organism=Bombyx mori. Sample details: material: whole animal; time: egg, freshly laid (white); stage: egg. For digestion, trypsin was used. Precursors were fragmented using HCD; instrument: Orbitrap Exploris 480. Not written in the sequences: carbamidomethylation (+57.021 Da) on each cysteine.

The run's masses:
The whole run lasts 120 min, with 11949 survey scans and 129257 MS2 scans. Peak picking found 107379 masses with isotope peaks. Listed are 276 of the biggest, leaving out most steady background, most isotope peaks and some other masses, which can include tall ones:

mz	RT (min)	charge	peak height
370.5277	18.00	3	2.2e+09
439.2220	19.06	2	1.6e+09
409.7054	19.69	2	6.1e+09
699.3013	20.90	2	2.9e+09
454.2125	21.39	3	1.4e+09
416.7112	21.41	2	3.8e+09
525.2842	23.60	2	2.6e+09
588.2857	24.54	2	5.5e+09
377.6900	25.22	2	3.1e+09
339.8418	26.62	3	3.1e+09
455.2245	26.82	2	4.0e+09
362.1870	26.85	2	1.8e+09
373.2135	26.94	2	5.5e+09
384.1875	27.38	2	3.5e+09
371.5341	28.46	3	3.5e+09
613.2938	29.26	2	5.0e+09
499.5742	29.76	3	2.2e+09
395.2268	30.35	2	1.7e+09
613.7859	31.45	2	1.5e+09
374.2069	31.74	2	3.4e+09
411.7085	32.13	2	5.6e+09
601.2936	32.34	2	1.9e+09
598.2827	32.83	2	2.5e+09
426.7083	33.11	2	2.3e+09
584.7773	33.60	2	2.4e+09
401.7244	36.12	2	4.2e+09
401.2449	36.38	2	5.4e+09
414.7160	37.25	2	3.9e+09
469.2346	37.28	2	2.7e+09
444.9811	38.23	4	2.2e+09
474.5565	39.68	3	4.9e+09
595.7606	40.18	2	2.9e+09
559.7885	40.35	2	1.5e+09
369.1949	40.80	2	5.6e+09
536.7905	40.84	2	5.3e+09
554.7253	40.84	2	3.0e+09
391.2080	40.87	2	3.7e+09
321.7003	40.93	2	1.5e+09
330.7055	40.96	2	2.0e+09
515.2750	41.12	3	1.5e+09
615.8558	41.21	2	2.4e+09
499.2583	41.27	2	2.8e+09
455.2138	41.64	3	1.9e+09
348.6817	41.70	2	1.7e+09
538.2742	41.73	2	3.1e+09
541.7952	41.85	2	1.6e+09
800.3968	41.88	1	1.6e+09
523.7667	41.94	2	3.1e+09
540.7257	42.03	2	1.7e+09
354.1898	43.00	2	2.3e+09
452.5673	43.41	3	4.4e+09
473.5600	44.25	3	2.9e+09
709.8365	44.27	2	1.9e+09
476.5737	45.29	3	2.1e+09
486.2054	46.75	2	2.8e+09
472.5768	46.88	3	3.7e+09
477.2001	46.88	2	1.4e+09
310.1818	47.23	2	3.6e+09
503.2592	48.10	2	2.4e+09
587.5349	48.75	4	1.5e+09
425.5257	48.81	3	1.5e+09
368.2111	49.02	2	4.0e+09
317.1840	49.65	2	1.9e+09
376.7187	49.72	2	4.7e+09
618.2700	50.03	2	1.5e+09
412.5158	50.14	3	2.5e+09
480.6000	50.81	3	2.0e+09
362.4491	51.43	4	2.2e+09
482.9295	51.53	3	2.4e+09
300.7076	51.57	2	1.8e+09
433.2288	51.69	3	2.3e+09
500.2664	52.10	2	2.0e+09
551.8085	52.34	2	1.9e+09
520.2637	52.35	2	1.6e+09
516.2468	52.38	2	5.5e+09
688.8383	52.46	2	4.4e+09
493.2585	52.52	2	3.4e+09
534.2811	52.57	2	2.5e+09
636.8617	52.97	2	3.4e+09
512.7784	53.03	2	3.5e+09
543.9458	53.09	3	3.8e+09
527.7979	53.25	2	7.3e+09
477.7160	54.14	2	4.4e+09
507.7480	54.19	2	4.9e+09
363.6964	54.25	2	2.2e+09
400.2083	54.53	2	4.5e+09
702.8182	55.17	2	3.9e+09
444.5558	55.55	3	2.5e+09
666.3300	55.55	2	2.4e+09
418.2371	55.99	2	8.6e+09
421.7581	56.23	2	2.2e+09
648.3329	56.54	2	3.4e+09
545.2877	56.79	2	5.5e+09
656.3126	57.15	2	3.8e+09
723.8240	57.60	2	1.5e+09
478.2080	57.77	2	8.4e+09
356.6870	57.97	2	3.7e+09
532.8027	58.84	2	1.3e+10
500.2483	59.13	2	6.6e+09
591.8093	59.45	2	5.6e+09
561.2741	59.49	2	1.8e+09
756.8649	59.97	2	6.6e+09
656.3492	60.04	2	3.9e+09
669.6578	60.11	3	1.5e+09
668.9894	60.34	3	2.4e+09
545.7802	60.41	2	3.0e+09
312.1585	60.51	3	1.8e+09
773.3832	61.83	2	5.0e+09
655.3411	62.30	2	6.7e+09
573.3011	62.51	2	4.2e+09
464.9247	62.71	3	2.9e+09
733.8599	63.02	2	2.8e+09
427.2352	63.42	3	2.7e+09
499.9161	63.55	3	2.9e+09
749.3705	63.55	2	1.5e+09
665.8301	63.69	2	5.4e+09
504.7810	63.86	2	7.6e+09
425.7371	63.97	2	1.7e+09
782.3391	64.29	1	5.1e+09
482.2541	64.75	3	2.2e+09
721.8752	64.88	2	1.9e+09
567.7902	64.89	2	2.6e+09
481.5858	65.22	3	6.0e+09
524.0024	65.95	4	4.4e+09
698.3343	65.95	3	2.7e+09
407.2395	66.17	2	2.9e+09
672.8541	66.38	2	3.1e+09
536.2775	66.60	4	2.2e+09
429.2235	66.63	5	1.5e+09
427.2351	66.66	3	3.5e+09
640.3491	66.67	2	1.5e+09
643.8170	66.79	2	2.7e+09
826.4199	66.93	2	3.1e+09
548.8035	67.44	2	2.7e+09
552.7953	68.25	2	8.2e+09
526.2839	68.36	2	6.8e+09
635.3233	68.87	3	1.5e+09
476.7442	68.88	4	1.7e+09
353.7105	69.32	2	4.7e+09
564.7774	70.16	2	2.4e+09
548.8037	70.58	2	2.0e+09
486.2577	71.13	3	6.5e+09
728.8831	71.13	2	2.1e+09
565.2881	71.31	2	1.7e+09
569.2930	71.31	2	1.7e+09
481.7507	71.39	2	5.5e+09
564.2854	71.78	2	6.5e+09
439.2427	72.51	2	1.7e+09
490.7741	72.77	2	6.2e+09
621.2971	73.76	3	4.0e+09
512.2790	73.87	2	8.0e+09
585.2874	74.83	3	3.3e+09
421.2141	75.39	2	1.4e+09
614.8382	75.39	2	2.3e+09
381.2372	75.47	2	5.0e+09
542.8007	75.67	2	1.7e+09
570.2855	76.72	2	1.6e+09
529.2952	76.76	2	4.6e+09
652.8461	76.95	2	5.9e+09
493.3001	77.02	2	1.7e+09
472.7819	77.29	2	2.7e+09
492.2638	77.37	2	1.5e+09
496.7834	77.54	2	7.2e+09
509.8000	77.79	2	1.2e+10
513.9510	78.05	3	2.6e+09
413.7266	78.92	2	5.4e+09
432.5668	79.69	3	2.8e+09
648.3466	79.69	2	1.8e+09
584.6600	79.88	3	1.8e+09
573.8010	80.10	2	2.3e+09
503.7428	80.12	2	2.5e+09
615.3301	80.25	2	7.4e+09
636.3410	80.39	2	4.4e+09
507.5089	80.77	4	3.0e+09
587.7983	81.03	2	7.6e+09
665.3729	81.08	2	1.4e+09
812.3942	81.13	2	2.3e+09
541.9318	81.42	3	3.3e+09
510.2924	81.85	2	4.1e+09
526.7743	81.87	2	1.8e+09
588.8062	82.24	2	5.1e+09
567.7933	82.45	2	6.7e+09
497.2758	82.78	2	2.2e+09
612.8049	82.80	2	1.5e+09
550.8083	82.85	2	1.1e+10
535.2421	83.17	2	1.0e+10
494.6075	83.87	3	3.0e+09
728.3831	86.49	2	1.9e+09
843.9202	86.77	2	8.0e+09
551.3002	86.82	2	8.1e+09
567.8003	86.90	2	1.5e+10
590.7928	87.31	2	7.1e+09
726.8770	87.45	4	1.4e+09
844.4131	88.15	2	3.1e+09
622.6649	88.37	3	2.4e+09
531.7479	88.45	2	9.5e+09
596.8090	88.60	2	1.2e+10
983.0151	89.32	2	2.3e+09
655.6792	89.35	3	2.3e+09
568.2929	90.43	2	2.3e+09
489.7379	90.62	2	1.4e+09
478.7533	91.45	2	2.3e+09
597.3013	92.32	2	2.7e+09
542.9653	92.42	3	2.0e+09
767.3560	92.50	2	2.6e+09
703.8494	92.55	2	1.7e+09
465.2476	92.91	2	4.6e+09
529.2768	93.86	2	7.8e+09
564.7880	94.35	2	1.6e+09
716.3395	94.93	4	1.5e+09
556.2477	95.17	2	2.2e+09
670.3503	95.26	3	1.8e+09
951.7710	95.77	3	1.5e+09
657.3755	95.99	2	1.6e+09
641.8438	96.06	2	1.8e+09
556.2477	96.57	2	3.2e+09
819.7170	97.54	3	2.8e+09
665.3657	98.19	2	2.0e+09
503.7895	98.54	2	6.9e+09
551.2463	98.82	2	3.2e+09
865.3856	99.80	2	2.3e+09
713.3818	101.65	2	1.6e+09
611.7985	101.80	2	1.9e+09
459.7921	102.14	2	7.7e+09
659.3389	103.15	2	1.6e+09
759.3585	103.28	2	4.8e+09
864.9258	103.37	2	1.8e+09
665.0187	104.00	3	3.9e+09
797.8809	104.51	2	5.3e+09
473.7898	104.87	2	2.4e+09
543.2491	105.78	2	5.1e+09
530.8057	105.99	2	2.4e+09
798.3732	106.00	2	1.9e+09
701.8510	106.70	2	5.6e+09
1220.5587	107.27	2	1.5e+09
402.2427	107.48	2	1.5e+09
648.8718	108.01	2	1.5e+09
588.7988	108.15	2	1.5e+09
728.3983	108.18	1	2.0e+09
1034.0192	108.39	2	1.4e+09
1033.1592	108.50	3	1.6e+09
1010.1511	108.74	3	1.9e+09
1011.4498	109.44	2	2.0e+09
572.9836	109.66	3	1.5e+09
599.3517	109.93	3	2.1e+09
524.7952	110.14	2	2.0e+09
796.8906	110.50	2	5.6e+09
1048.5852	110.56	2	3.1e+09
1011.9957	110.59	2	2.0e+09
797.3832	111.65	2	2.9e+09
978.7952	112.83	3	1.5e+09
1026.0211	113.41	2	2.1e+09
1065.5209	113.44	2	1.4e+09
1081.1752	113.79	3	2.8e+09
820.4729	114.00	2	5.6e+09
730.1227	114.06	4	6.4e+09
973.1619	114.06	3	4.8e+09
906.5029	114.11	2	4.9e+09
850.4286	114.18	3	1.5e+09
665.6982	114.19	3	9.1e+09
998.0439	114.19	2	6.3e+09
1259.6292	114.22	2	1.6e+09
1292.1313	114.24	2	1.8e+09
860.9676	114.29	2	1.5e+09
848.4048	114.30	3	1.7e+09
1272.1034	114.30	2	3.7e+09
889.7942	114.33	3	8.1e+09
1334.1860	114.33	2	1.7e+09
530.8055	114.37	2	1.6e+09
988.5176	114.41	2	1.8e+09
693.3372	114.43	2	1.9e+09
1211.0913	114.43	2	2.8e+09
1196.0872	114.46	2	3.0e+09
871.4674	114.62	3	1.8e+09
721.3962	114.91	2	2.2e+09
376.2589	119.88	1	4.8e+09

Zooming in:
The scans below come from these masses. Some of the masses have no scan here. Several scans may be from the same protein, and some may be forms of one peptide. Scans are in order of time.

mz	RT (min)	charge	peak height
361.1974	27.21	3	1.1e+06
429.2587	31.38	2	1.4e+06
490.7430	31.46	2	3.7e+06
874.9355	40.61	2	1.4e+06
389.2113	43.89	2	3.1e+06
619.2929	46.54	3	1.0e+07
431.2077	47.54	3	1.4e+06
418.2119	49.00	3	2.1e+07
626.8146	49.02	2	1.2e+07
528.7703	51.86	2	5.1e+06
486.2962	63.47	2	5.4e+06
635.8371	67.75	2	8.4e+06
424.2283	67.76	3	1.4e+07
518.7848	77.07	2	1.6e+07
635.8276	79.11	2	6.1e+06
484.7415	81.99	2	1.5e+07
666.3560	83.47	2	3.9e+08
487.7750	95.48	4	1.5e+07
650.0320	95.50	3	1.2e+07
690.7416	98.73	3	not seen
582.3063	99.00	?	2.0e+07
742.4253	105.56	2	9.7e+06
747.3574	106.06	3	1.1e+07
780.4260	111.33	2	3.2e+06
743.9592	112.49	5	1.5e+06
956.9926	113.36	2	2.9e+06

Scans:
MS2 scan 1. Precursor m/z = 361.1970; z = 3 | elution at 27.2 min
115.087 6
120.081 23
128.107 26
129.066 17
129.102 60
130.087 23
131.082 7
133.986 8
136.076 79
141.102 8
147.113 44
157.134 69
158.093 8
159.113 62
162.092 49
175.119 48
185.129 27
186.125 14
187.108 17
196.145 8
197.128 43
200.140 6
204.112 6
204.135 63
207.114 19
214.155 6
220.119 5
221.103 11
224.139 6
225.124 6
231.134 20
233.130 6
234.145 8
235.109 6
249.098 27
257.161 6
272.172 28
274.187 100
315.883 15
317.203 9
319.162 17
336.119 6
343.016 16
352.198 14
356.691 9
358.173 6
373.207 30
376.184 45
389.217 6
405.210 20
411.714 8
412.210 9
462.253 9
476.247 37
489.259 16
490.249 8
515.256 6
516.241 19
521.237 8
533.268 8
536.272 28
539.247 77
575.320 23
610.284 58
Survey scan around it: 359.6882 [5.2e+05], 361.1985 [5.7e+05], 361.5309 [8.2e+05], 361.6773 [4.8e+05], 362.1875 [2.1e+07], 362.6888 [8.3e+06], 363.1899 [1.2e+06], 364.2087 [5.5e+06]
Shortlist:
1) QIQHVSDVR (confidence 99%)
From: TOG domain-containing protein (A0A8R2LZP2)
Fragment assignments: 158.09 y1-NH3 | 175.12 y1 | 214.16 a2 | 224.14 b2-H2O | 225.12 b2-NH3 | 257.16 y2-NH3 | 274.19 y2 | 352.20 b3-H2O | 356.69 y6^2+ | 389.22 y3 | 411.71 y7-H2O^2+ | 412.21 y7-NH3^2+ | 476.25 y4 | 489.26 b4-H2O | 575.32 y5

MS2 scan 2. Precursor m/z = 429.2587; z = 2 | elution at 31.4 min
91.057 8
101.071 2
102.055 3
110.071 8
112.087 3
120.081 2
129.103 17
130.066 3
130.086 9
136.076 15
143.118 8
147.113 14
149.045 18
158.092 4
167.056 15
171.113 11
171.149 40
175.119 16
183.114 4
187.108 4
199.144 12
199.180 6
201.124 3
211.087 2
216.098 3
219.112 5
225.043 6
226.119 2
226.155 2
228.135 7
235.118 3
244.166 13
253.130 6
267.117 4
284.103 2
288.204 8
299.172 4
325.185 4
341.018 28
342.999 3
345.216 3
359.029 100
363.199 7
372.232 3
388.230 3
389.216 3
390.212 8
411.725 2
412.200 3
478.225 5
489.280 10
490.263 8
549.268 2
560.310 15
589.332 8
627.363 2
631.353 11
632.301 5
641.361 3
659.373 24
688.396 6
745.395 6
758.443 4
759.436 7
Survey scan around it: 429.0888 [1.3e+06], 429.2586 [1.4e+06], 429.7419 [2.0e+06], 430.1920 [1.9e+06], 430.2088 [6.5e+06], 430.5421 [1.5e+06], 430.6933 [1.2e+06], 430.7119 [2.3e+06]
Shortlist:
1) VVVTNTPK (confidence 99%)
From: TOG domain-containing protein (A0A8R2LZP2)
Fragment assignments: 129.10 y1-H2O | 130.09 y1-NH3 | 147.11 y1 | 171.15 a2 | 199.14 b2 | 226.16 y2-H2O | 244.17 y2 | 345.22 y3 | 560.31 y5 | 641.36 y6-H2O | 659.37 y6 | 758.44 y7

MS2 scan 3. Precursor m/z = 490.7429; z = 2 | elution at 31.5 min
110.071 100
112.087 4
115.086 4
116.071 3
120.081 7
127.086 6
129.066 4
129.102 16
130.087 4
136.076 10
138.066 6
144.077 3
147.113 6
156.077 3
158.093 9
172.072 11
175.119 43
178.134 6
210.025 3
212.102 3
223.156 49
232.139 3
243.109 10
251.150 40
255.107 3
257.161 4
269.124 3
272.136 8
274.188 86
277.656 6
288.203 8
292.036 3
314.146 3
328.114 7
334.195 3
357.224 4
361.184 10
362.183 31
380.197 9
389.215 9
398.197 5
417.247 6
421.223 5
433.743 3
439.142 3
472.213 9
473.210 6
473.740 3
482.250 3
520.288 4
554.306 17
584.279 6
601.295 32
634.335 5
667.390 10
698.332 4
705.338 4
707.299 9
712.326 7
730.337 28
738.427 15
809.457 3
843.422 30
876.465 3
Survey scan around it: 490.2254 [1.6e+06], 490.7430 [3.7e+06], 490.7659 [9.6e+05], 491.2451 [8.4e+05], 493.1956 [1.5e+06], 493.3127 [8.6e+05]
Shortlist:
1) HLEPDDVR (confidence 99%)
From: TOG domain-containing protein (A0A8R2LZP2)
Fragment assignments: 110.07 imm(H) | 112.09 imm(R-NH3) | 158.09 y1-NH3 | 175.12 y1 | 223.16 a2 | 251.15 b2 | 257.16 y2-NH3 | 274.19 y2 | 328.11 internal PDD | 362.18 b3-H2O | 380.20 b3 | 389.22 y3 | 601.30 y5 | 707.30 b6 | 712.33 y6-H2O | 730.34 y6 | 843.42 y7

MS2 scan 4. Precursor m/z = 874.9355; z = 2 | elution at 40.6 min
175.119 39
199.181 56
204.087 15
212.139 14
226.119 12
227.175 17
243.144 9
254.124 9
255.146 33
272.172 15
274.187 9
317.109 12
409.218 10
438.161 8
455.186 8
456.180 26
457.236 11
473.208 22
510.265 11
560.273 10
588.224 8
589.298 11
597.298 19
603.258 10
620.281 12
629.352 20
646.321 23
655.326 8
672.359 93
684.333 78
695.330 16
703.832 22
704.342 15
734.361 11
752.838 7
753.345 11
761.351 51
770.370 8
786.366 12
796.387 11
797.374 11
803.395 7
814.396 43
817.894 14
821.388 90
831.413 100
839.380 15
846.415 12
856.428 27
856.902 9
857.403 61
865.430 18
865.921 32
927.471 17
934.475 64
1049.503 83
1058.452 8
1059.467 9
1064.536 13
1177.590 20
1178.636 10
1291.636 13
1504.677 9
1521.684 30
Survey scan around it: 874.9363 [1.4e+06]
Shortlist:
1) LIDDNKDLHSSTYAR via the M+1 peak (confidence 99%)
From: 26S proteasome non-ATPase regulatory subunit 2 (A0A8R1WNQ0)
Fragment assignments: 175.12 y1 | 199.18 a2 | 227.18 b2 | 243.14 internal NK | 409.22 y3 | 457.24 b4 | 510.27 y4 | 589.30 y10^2+ | 597.30 y5 | 646.32 y11^2+ | 684.33 y6 | 695.33 y12-NH3^2+ | 703.83 y12^2+ | 752.84 y13-NH3^2+ | 753.35 y13-NH3^2+ 13C | 761.35 y13^2+ | 796.39 b7-H2O | 797.37 b7-NH3 | 814.40 b7 | 817.89 y14^2+ | 821.39 y7 | 865.43 parent-H2O^2+ | 865.92 parent-NH3^2+ | 927.47 b8 | 934.48 y8 | 1049.50 y9 | 1064.54 b9 | 1177.59 y10 | 1291.64 y11 | 1504.68 y13-NH3 | 1521.68 y13

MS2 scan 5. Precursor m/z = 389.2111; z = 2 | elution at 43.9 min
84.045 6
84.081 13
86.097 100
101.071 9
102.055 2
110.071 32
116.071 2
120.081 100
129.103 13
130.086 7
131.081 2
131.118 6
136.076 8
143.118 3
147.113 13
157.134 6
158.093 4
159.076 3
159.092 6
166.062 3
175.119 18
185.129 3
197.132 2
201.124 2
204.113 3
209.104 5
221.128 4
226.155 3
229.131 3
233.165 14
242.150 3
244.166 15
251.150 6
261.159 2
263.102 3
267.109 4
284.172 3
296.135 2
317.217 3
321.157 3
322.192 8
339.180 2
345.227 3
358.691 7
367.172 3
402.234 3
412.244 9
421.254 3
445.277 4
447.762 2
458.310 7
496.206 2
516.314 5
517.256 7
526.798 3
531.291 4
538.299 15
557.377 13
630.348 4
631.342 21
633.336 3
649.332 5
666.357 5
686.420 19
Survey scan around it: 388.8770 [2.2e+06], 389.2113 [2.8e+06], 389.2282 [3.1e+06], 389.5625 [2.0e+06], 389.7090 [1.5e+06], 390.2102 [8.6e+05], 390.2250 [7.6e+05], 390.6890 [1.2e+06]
Shortlist:
1) FLDSAPK (confidence 95%)
From: TOG domain-containing protein (A0A8R2LZP2)
Fragment assignments: 84.08 imm(K-NH3) | 86.10 imm(L/I) | 120.08 imm(F) | 129.10 y1-H2O | 130.09 y1-NH3 | 131.08 internal SA-CO | 147.11 y1 | 159.08 internal SA | 226.16 y2-H2O | 233.17 a2 | 244.17 y2 | 261.16 b2 | 402.23 y4 | 517.26 y5 | 630.35 y6
Likely co-fragmented peptide: IASAHEVIVAR [z=3] - 175.12 y1 | 185.13 b2 | 345.23 y3 | 458.31 y4 | 557.38 y5 | 686.42 y6

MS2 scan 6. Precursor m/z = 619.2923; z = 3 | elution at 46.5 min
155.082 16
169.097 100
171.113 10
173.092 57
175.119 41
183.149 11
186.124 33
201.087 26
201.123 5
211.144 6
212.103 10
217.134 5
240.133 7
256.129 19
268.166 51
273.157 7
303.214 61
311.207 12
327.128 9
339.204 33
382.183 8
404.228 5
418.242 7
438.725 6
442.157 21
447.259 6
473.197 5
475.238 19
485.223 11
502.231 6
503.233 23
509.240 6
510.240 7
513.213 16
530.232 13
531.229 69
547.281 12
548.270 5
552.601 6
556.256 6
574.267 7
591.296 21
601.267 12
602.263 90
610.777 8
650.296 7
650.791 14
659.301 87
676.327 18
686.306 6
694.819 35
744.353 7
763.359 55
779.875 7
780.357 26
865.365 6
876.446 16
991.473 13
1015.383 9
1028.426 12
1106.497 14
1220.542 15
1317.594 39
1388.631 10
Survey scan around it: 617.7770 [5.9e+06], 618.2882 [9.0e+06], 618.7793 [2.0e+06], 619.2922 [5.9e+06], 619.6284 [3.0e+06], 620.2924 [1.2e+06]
Shortlist:
1) AEPAVAPNDDLSEEDKR (confidence 99%)
From: 26S proteasome non-ATPase regulatory subunit 2 (A0A8R1WNQ0)
Fragment assignments: 169.10 internal PA | 171.11 internal AV | 173.09 a2 | 175.12 y1 | 201.09 b2 | 201.12 internal LS | 212.10 internal PN | 268.17 internal PAV | 303.21 y2 | 327.13 internal PND | 339.20 internal PAVA | 382.18 y6^2+ | 418.24 y3 | 438.73 y7^2+ | 442.16 internal PNDD | 547.28 y4 | 552.60 y15^3+ | 602.26 y10-NH3^2+ | 610.78 y10^2+ | 650.30 y11-H2O^2+ | 650.79 y11-NH3^2+ | 659.30 y11^2+ | 676.33 y5 | 686.31 y12-NH3^2+ | 694.82 y12^2+ | 744.35 y13^2+ | 763.36 y6 | 779.88 y14^2+ | 876.45 y7 | 991.47 y8 | 1106.50 y9 | 1220.54 y10 | 1317.59 y11 | 1388.63 y12

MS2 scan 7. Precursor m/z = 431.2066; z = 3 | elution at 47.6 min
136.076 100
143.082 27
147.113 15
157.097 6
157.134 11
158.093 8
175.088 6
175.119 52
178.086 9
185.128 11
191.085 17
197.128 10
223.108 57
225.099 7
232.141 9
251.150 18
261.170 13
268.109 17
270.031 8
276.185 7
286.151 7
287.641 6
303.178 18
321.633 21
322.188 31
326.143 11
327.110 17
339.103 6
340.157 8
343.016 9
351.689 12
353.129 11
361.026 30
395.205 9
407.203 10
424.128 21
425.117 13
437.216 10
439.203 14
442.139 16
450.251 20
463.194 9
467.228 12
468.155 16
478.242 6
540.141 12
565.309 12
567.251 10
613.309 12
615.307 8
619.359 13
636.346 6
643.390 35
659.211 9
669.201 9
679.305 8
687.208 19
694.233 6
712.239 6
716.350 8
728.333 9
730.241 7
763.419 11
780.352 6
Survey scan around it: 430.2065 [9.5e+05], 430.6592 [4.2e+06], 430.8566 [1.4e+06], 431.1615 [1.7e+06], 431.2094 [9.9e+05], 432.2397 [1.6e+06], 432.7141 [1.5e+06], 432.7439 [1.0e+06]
Shortlist:
1) LHSEPDYFQR (confidence 99%)
From: TOG domain-containing protein (A0A8R2LZP2)
Fragment assignments: 136.08 imm(Y) | 158.09 y1-NH3 | 175.12 y1 | 251.15 b2 | 286.15 y2-NH3 | 303.18 y2 | 340.16 b6^2+ | 450.25 y3 | 467.23 b4 | 613.31 y4 | 679.31 b6 | 728.33 y5

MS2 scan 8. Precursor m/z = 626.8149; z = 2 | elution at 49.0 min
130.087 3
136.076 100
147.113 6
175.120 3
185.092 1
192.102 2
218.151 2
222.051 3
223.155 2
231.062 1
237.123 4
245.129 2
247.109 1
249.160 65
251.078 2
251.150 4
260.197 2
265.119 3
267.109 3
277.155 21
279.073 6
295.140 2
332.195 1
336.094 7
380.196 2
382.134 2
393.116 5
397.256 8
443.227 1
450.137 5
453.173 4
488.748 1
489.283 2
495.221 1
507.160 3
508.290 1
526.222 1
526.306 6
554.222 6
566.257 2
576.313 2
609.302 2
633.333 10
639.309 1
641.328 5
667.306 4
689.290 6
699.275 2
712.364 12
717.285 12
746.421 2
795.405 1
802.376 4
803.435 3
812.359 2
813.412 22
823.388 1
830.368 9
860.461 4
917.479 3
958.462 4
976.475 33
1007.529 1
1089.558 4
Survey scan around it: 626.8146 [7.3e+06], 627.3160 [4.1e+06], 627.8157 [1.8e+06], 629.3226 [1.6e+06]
Shortlist:
1) YLYTADEHIK (confidence 99%)
From: 26S proteasome non-ATPase regulatory subunit 2 (A0A8R1WNQ0)
Fragment assignments: 130.09 y1-NH3 | 136.08 imm(Y) | 147.11 y1 | 223.16 internal HI-CO | 237.12 internal YT-CO | 247.11 internal YT-H2O | 249.16 a2 | 251.15 internal HI | 260.20 y2 | 265.12 internal YT | 267.11 internal EH | 277.16 b2 | 380.20 internal EHI | 382.13 internal DEH | 397.26 y3 | 453.17 internal ADEH | 495.22 internal DEHI | 508.29 y4-H2O | 641.33 y5 | 712.36 y6 | 795.41 y7-H2O | 813.41 y7 | 958.46 y8-H2O | 976.48 y8 | 1089.56 y9

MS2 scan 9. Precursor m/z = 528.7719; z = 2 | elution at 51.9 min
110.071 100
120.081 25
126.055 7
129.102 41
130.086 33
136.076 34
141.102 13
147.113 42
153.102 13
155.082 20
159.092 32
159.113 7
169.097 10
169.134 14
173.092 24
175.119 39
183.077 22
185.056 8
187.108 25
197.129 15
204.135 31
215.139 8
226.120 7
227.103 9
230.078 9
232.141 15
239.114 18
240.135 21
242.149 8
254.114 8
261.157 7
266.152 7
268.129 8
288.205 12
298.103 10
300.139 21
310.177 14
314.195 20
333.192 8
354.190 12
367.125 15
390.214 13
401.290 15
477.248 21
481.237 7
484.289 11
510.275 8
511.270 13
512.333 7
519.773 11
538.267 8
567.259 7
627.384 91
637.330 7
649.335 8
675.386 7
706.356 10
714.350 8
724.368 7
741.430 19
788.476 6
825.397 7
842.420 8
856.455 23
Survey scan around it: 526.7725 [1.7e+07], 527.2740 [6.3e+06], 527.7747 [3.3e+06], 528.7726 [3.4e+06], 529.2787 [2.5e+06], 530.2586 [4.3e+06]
Shortlist:
1) EADNPELLR (confidence 99%)
From: TOG domain-containing protein (A0A8R2LZP2)
Fragment assignments: 173.09 a2 | 175.12 y1 | 183.08 b2-H2O | 288.21 y2 | 298.10 b3-H2O | 314.20 y5^2+ | 401.29 y3 | 519.77 parent-H2O^2+ | 627.38 y5 | 741.43 y6 | 856.46 y7

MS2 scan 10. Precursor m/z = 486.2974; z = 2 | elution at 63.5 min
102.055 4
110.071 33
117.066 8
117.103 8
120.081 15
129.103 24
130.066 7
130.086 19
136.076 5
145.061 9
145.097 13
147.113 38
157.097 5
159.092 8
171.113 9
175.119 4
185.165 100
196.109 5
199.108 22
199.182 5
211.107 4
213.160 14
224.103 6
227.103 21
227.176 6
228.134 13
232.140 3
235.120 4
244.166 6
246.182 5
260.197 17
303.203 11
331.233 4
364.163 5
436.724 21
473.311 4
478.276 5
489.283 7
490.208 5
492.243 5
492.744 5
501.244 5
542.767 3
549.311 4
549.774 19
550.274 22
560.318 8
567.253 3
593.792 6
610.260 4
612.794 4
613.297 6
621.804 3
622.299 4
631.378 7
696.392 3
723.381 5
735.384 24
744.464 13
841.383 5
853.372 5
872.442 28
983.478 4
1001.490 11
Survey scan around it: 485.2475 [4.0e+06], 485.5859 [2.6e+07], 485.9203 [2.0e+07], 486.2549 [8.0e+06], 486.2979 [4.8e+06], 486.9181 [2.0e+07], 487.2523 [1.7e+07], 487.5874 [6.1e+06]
Shortlist:
1) VQLSAAAALK (confidence 95%)
From: TOG domain-containing protein (A0A8R2LZP2)
Fragment assignments: 129.10 y1-H2O | 130.09 y1-NH3 | 147.11 y1 | 211.11 b2-NH3 | 228.13 b2 | 260.20 y2 | 331.23 y3 | 473.31 y5 | 631.38 y7 | 744.46 y8

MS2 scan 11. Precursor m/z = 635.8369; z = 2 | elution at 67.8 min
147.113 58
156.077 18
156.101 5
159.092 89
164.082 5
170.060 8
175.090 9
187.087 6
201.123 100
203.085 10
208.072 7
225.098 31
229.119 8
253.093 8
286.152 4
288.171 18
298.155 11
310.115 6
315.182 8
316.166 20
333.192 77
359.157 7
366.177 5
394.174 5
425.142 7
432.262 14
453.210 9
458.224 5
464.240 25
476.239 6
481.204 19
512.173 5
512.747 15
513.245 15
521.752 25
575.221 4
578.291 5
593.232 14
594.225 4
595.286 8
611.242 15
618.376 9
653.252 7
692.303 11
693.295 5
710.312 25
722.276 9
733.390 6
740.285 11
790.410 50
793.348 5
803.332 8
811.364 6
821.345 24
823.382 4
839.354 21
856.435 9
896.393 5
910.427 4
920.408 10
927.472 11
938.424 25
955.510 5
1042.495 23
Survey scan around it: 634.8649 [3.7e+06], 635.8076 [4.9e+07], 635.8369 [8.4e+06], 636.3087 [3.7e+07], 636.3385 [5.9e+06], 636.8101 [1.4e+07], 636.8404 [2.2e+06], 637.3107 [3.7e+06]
Shortlist:
1) AMLVAMQLHEK (confidence 90%)
From: 26S proteasome non-ATPase regulatory subunit 2 (A0A8R1WNQ0)
Fragment assignments: 147.11 y1 | 175.09 a2 | 203.09 b2 | 288.17 a3 | 298.16 b3-H2O | 316.17 b3 | 856.44 y7 | 955.51 y8

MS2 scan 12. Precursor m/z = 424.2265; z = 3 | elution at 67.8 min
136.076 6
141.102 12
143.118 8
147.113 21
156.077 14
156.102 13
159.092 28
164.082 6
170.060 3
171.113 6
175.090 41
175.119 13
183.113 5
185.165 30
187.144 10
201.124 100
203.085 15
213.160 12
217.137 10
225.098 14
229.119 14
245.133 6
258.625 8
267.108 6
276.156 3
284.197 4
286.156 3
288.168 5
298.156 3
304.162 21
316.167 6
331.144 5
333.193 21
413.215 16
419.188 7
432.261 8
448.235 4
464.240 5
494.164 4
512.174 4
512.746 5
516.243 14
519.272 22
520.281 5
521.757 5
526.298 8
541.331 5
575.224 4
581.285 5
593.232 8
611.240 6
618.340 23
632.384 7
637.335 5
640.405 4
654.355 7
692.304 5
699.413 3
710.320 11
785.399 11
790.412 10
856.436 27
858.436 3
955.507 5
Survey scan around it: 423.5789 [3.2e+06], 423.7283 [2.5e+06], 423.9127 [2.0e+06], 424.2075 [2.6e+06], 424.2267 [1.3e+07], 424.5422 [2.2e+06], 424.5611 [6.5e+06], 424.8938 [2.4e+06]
The same neutral mass as scan 11, at another charge and at about the same time. The peaks in common include scan 11's b2, b3, y1, y7 and y8.
Shortlist:
1) AMLVAMQLHEK (confidence 99%)
From: 26S proteasome non-ATPase regulatory subunit 2 (A0A8R1WNQ0)
Fragment assignments: 147.11 y1 | 175.09 a2 | 203.09 b2 | 276.16 y2 | 284.20 internal LVA | 298.16 b3-H2O | 316.17 b3 | 331.14 internal AMQ | 413.22 y3 | 526.30 y4 | 637.34 y5-NH3 | 654.36 y5 | 785.40 y6 | 856.44 y7 | 955.51 y8

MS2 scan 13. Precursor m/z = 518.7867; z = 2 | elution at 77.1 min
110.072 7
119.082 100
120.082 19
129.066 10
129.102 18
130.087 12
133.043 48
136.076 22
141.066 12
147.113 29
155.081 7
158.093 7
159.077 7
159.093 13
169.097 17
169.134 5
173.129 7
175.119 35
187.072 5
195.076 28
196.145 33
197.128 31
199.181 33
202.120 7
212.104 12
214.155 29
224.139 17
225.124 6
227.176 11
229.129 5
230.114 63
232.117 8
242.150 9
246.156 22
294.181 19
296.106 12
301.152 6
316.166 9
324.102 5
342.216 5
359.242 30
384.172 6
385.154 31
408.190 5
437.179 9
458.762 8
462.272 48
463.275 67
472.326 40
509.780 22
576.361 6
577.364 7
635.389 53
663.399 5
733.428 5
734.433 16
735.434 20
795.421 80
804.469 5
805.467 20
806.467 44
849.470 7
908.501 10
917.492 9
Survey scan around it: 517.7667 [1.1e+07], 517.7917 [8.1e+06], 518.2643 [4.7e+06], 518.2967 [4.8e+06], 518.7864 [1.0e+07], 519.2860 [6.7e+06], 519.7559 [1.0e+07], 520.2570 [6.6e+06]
Shortlist:
1) QLCYLLAR (confidence 99%)
From: 26S proteasome non-ATPase regulatory subunit 2 (A0A8R1WNQ0)
Fragment assignments: 133.04 imm(C(cam)) | 136.08 imm(Y) | 158.09 y1-NH3 | 175.12 y1 | 214.16 a2 | 224.14 b2-H2O | 225.12 b2-NH3 | 229.13 y2-NH3 | 242.15 b2 | 246.16 y2 | 342.22 y3-NH3 | 359.24 y3 | 384.17 b3-H2O | 385.15 b3-NH3 | 472.33 y4 | 509.78 parent-H2O^2+ | 635.39 y5 | 795.42 y6 | 908.50 y7

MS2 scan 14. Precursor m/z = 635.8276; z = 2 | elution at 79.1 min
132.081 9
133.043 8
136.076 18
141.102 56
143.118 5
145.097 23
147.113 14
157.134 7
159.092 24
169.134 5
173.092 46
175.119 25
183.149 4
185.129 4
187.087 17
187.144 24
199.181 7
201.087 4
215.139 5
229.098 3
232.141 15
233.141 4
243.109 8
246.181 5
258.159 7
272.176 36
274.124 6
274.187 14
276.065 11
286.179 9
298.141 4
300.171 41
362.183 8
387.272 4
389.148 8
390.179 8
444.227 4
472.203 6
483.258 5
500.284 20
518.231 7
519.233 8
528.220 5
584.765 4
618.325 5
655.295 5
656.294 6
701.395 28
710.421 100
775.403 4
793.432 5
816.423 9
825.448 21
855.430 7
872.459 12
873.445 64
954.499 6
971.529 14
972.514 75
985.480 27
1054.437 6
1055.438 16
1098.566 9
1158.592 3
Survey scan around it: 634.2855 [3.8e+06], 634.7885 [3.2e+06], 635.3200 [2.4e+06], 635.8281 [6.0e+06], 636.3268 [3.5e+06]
Shortlist:
1) TALCDPLPEVR (confidence 99%)
From: TOG domain-containing protein (A0A8R2LZP2)
Fragment assignments: 133.04 imm(C(cam)) | 145.10 a2 | 173.09 b2 | 175.12 y1 | 274.19 y2 | 286.18 b3 | 389.15 internal LCD | 483.26 y4-NH3 | 500.28 y4 | 710.42 y6 | 825.45 y7 | 985.48 y8 | 1098.57 y9

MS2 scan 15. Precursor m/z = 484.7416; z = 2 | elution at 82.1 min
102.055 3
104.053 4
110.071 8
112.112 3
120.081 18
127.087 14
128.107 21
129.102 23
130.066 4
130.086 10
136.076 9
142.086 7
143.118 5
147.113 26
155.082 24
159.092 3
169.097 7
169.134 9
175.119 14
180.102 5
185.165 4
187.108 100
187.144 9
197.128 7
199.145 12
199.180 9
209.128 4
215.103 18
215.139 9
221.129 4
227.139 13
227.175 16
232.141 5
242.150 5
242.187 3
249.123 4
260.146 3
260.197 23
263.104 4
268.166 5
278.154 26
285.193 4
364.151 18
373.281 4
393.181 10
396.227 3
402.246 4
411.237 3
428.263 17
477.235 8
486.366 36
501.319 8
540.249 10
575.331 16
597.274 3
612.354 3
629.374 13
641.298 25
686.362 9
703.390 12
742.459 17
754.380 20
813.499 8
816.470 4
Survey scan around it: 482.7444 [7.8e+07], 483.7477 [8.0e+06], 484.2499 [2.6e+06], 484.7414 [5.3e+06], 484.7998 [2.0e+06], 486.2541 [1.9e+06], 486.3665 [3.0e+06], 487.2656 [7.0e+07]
Shortlist:
1) DVITFDMK (confidence 99%)
From: 26S proteasome non-ATPase regulatory subunit 2 (A0A8R1WNQ0)
Fragment assignments: 104.05 imm(M) | 120.08 imm(F) | 129.10 y1-H2O | 130.09 y1-NH3 | 147.11 y1 | 187.11 a2 | 215.10 b2 | 278.15 y2 | 364.15 internal TFD | 393.18 y3 | 477.24 internal ITFD | 540.25 y4 | 641.30 y5 | 754.38 y6

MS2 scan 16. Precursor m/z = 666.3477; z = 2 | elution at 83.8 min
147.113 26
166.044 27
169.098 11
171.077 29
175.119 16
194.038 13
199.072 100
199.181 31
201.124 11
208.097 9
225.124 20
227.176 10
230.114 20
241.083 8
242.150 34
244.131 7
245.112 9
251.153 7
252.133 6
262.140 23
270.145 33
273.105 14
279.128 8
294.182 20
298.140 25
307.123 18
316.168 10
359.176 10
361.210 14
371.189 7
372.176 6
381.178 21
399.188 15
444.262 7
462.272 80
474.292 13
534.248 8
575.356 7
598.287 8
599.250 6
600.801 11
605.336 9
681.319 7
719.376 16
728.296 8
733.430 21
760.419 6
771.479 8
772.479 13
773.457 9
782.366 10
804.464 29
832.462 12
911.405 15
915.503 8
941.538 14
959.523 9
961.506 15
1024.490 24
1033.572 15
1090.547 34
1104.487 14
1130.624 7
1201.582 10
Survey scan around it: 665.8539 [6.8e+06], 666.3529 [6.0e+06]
Shortlist:
1) LQEELNMLVDK (confidence 99%)
From: 26S proteasome non-ATPase regulatory subunit 2 (A0A8R1WNQ0)
Fragment assignments: 147.11 y1 | 225.12 b2-NH3 | 242.15 b2 | 244.13 y2-H2O | 245.11 y2-NH3 | 262.14 y2 | 359.18 internal LNM | 361.21 y3 | 372.18 internal EEL | 474.29 y4 | 600.80 y10-H2O^2+ | 605.34 y5 | 719.38 y6 | 832.46 y7 | 961.51 y8 | 1090.55 y9 | 1201.58 y10-NH3

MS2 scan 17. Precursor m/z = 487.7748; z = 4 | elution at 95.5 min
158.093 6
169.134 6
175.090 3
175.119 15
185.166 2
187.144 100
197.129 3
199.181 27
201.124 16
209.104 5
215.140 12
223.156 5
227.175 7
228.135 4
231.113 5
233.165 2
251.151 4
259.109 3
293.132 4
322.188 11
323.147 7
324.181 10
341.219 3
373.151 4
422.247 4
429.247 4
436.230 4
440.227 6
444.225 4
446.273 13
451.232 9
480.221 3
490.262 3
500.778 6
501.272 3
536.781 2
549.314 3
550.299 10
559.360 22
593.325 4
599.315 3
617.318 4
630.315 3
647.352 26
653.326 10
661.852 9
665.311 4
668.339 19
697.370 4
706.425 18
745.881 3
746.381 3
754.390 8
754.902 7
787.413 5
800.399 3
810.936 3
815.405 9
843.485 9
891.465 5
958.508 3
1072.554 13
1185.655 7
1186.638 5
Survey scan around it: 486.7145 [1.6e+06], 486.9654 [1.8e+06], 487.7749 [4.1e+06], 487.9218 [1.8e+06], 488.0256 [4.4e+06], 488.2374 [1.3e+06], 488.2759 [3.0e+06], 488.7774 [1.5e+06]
Shortlist:
1) TILLNAHINDHFLSLAR (confidence 99%)
From: 26S proteasome non-ATPase regulatory subunit 2 (A0A8R1WNQ0)
Fragment assignments: 158.09 y1-NH3 | 175.12 y1 | 187.14 a2 | 197.13 b2-H2O | 199.18 internal IL-CO | 201.12 internal LS | 209.10 internal AH | 215.14 b2 | 223.16 internal HI-CO | 227.18 internal IL | 228.14 internal LN | 251.15 internal HI | 322.19 internal AHI | 323.15 internal NAH | 341.22 internal LLN | 422.25 y7^2+ | 429.25 y4-NH3 | 436.23 internal LNAH | 446.27 y4 | 480.22 internal HIND | 536.78 y9^2+ | 559.36 y5 | 593.33 y10^2+ | 661.85 y11^2+ | 697.37 y12^2+ | 706.43 y6 | 745.88 y13-NH3^2+ | 746.38 y13-NH3^2+ 13C | 754.39 y13^2+ | 810.94 y14^2+ | 843.49 y7 | 958.51 y8 | 1072.55 y9

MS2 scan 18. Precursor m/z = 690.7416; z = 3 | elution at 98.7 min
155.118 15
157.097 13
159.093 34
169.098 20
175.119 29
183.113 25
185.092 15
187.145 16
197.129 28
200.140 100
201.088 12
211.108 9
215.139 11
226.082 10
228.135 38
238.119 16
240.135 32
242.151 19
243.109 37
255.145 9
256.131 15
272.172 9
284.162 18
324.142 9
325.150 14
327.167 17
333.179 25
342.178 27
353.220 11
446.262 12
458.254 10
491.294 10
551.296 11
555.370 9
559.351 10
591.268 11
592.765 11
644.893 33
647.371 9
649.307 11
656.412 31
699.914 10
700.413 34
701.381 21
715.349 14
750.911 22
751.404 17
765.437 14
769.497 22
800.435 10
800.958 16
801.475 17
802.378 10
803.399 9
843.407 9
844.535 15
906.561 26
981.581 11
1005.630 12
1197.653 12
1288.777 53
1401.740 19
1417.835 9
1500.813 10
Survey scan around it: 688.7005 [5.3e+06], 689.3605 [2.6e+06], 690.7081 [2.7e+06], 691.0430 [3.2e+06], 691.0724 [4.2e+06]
Shortlist:
1) LTSPAAIQPSVVHITGPLIR (confidence 90%)
From: TOG domain-containing protein (A0A8R2LZP2)
Fragment assignments: 175.12 y1 | 187.15 a2 | 197.13 b2-H2O | 215.14 b2 | 238.12 internal SPA-H2O | 240.14 internal PAA | 256.13 internal SPA | 284.16 b3-H2O | 327.17 internal SPAA | 353.22 internal PAAI | 555.37 y5 | 644.89 y12^2+ | 656.41 y6 | 699.91 y13-H2O^2+ | 700.41 y13-NH3^2+ | 769.50 y7 | 906.56 y8 | 1005.63 y9 | 1288.78 y12
Likely co-fragmented peptide: NLNQVVGFSEHSVVLLGEK [z=3] - 228.14 b2 | 333.18 y3 | 342.18 b3 | 446.26 y4 | 559.35 y5 | 981.58 y9 | 1197.65 y11 | 1401.74 y13 | 1500.81 y14

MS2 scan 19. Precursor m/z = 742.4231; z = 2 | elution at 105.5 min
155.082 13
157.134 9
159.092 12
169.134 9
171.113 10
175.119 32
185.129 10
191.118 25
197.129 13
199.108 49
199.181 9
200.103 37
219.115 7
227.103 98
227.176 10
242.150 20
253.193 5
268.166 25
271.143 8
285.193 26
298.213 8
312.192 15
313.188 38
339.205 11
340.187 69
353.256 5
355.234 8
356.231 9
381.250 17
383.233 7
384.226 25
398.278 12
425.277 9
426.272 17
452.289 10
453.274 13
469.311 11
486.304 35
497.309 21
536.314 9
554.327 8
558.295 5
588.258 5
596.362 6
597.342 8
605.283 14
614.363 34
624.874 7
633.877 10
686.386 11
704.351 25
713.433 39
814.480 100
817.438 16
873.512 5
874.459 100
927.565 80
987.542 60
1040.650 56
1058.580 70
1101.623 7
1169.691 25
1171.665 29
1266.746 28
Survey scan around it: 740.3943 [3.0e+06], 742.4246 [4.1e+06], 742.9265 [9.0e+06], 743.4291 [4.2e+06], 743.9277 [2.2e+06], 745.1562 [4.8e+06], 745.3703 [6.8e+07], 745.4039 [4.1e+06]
Shortlist:
1) AGALLALGLVNCGVR (confidence 99%)
From: 26S proteasome non-ATPase regulatory subunit 2 (A0A8R1WNQ0)
Fragment assignments: 175.12 y1 | 200.10 b3 | 242.15 internal GAL | 285.19 a4 | 298.21 internal ALL | 313.19 b4 | 355.23 internal GALL | 384.23 internal GLVN | 398.28 a5 | 426.27 b5 | 469.31 a6 | 497.31 b6 | 588.26 y5-NH3 | 605.28 y5 | 704.35 y6 | 817.44 y7 | 874.46 y8 | 987.54 y9 | 1058.58 y10 | 1171.67 y11

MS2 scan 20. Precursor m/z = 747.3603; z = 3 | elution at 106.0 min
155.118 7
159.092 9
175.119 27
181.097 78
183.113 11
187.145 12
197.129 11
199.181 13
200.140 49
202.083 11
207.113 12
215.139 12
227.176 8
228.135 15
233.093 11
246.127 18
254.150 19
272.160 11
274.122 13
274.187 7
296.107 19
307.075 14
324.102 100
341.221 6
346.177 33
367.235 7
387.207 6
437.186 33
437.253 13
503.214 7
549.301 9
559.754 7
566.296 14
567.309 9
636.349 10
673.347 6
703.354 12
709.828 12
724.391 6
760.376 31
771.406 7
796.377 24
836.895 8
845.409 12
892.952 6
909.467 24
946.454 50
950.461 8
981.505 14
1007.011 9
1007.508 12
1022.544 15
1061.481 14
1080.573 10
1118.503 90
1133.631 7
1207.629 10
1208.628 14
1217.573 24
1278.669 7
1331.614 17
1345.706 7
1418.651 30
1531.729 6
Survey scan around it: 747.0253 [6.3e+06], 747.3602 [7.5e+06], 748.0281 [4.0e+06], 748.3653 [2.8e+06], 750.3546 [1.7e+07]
Shortlist:
1) YCLLGTLSNVGDWGHEYVR via the M+1 peak (confidence 99%)
From: 26S proteasome non-ATPase regulatory subunit 2 (A0A8R1WNQ0)
Fragment assignments: 159.09 imm(W) | 175.12 y1 | 187.15 internal TL-CO | 197.13 internal TL-H2O | 199.18 internal LL-CO | 202.08 internal SN | 215.14 internal TL | 227.18 internal LL | 246.13 internal CL-CO | 254.15 internal LGT-H2O | 272.16 internal LGT | 274.12 internal CL | 274.19 y2 | 296.11 a2 | 324.10 b2 | 387.21 internal CLL | 437.19 b3 | 437.25 y3 | 559.75 y9^2+ | 566.30 y4 | 703.35 y5 | 709.83 y12^2+ | 760.38 y6 | 836.90 y15-NH3^2+ | 845.41 y15^2+ | 946.45 y7 | 1061.48 y8 | 1118.50 y9 | 1217.57 y10 | 1331.61 y11 | 1418.65 y12 | 1531.73 y13

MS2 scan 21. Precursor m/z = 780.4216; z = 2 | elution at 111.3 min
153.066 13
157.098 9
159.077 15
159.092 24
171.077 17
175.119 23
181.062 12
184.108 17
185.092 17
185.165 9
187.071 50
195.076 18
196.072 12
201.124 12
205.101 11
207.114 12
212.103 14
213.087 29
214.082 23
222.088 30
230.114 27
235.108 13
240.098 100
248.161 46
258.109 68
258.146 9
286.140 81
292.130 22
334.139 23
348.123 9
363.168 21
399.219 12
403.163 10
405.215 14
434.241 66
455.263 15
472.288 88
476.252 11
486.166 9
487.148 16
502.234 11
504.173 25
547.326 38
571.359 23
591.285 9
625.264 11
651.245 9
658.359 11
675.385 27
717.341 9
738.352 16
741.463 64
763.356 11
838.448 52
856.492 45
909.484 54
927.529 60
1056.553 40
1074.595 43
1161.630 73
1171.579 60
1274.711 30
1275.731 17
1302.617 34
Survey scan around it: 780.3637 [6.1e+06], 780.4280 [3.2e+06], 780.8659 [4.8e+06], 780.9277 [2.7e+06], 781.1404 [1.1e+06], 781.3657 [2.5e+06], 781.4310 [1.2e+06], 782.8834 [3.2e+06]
Shortlist:
1) DAVLSFADGLVPTVR (confidence 90%)
From: TOG domain-containing protein (A0A8R2LZP2)
Fragment assignments: 159.08 a2 | 175.12 y1 | 187.07 b2 | 258.15 a3 | 286.14 b3 | 334.14 internal FAD | 455.26 y4-NH3 | 472.29 y4 | 571.36 y5 | 741.46 y7 | 856.49 y8 | 927.53 y9 | 1074.60 y10 | 1161.63 y11 | 1274.71 y12

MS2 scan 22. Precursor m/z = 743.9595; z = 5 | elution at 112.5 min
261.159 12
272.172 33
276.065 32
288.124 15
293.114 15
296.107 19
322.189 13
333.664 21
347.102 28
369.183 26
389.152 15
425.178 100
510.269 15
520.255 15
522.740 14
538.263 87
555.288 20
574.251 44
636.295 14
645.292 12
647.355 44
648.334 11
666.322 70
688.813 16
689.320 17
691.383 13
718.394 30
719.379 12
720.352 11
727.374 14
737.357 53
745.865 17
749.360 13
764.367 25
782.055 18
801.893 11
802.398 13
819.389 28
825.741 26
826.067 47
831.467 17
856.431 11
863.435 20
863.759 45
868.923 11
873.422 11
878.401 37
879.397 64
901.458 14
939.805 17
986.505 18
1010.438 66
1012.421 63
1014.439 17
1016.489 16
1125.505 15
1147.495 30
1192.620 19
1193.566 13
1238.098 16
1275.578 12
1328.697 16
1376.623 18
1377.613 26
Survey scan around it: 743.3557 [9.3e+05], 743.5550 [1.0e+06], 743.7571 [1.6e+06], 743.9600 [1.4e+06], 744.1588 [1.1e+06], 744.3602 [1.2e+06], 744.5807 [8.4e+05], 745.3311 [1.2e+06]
Shortlist:
1) HSAEIQACDLLMEIDRLDLLTQHMDQSNYPR via the M+3 peak (confidence 99%)
From: 26S proteasome non-ATPase regulatory subunit 2 (A0A8R1WNQ0)
Fragment assignments: 272.17 y2 | 276.07 internal CD | 333.66 b6^2+ | 347.10 internal ACD | 369.18 b7^2+ | 389.15 internal CDL | 425.18 b4 | 510.27 a5 | 520.26 b5-H2O | 538.26 b5 | 574.25 y9^2+ | 666.32 b6 | 688.81 y11^2+ | 689.32 y11^2+ 13C | 737.36 b7 | 764.37 y6 | 782.06 y19^3+ | 801.89 y13^2+ | 802.40 y13^2+ 13C | 825.74 y20^3+ | 863.44 y21^3+ | 879.40 y7 | 1010.44 y8 | 1012.42 b9 | 1016.49 y25^3+ | 1125.51 b10 | 1147.50 y9 | 1238.10 y20^2+ | 1275.58 y10 | 1376.62 y11

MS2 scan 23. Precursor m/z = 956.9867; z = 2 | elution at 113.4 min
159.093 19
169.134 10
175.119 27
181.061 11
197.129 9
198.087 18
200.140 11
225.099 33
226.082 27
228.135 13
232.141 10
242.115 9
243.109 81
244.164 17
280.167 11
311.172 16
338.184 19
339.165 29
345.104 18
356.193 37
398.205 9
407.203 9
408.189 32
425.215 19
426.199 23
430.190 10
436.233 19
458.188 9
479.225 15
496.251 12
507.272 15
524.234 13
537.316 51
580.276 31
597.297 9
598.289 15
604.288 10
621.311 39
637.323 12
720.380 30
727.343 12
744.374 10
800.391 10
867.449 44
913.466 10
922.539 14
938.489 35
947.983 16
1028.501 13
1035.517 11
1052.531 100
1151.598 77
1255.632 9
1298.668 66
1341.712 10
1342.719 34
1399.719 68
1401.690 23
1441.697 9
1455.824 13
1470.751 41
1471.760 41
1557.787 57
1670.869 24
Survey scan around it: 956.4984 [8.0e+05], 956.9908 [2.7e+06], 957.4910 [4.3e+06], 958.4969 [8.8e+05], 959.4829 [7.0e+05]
Shortlist:
1) QNLSATFVNAFVNAGFGR (confidence 99%)
From: 26S proteasome non-ATPase regulatory subunit 2 (A0A8R1WNQ0)
Fragment assignments: 175.12 y1 | 200.14 internal NL-CO | 225.10 b2-H2O | 226.08 b2-NH3 | 228.14 internal NL | 232.14 y2 | 243.11 b2 | 338.18 b3-H2O | 339.17 b3-NH3 | 356.19 b3 | 425.22 b4-H2O | 426.20 b4-NH3 | 436.23 y4 | 496.25 b5-H2O | 507.27 y5 | 597.30 b6-H2O | 598.29 b6-NH3 | 604.29 y6-NH3 | 621.31 y6 | 720.38 y7 | 744.37 b7-H2O | 867.45 y8 | 938.49 y9 | 947.98 parent-H2O^2+ | 1052.53 y10 | 1151.60 y11 | 1298.67 y12 | 1399.72 y13 | 1470.75 y14 | 1471.76 y14 13C | 1557.79 y15 | 1670.87 y16

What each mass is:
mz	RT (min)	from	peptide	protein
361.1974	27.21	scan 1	QIQHVSDVR	TOG domain-containing protein (A0A8R2LZP2)
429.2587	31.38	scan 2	VVVTNTPK	TOG domain-containing protein (A0A8R2LZP2)
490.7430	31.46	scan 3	HLEPDDVR	TOG domain-containing protein (A0A8R2LZP2)
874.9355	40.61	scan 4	LIDDNKDLHSSTYAR via the M+1 peak	26S proteasome non-ATPase regulatory subunit 2 (A0A8R1WNQ0)
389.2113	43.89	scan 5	FLDSAPK	TOG domain-containing protein (A0A8R2LZP2)
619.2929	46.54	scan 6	AEPAVAPNDDLSEEDKR	26S proteasome non-ATPase regulatory subunit 2 (A0A8R1WNQ0)
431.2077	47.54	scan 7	LHSEPDYFQR	TOG domain-containing protein (A0A8R2LZP2)
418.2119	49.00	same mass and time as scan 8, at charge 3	YLYTADEHIK	26S proteasome non-ATPase regulatory subunit 2 (A0A8R1WNQ0)
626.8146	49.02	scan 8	YLYTADEHIK	26S proteasome non-ATPase regulatory subunit 2 (A0A8R1WNQ0)
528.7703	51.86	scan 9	EADNPELLR	TOG domain-containing protein (A0A8R2LZP2)
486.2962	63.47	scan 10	VQLSAAAALK	TOG domain-containing protein (A0A8R2LZP2)
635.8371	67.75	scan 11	AMLVAMQLHEK	26S proteasome non-ATPase regulatory subunit 2 (A0A8R1WNQ0)
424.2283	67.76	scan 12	AMLVAMQLHEK	26S proteasome non-ATPase regulatory subunit 2 (A0A8R1WNQ0)
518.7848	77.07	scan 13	QLCYLLAR	26S proteasome non-ATPase regulatory subunit 2 (A0A8R1WNQ0)
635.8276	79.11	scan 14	TALCDPLPEVR	TOG domain-containing protein (A0A8R2LZP2)
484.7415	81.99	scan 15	DVITFDMK	26S proteasome non-ATPase regulatory subunit 2 (A0A8R1WNQ0)
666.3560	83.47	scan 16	LQEELNMLVDK	26S proteasome non-ATPase regulatory subunit 2 (A0A8R1WNQ0)
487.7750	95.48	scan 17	TILLNAHINDHFLSLAR	26S proteasome non-ATPase regulatory subunit 2 (A0A8R1WNQ0)
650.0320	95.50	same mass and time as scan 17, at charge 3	TILLNAHINDHFLSLAR	26S proteasome non-ATPase regulatory subunit 2 (A0A8R1WNQ0)
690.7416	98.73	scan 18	LTSPAAIQPSVVHITGPLIR	TOG domain-containing protein (A0A8R2LZP2)
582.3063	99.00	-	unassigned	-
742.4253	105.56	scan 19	AGALLALGLVNCGVR	26S proteasome non-ATPase regulatory subunit 2 (A0A8R1WNQ0)
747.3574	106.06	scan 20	YCLLGTLSNVGDWGHEYVR via the M+1 peak	26S proteasome non-ATPase regulatory subunit 2 (A0A8R1WNQ0)
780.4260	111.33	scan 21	DAVLSFADGLVPTVR	TOG domain-containing protein (A0A8R2LZP2)
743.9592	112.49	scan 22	HSAEIQACDLLMEIDRLDLLTQHMDQSNYPR via the M+3 peak	26S proteasome non-ATPase regulatory subunit 2 (A0A8R1WNQ0)
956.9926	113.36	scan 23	QNLSATFVNAFVNAGFGR	26S proteasome non-ATPase regulatory subunit 2 (A0A8R1WNQ0)

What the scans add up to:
- Scans 1, 2, 3, 5, 7, 9, 10, 14, 18 and 21: 10 peptides of TOG domain-containing protein (A0A8R2LZP2). These scans cover residues 1289-1295, 1316-1323, 1543-1552, 1899-1906, 1986-2011, 2222-2230, 2286-2305, 2572-2580 and 2611-2620 of its 2659 residues.
- Scans 4, 6, 8, 11, 12, 13, 15, 16, 17, 19, 20, 22 and 23: 12 peptides of 26S proteasome non-ATPase regulatory subunit 2 (A0A8R1WNQ0). These scans cover residues 15-42, 128-146, 170-208, 245-255, 273-280, 294-310, 350-367, 413-437 and 523-537 of its 927 residues.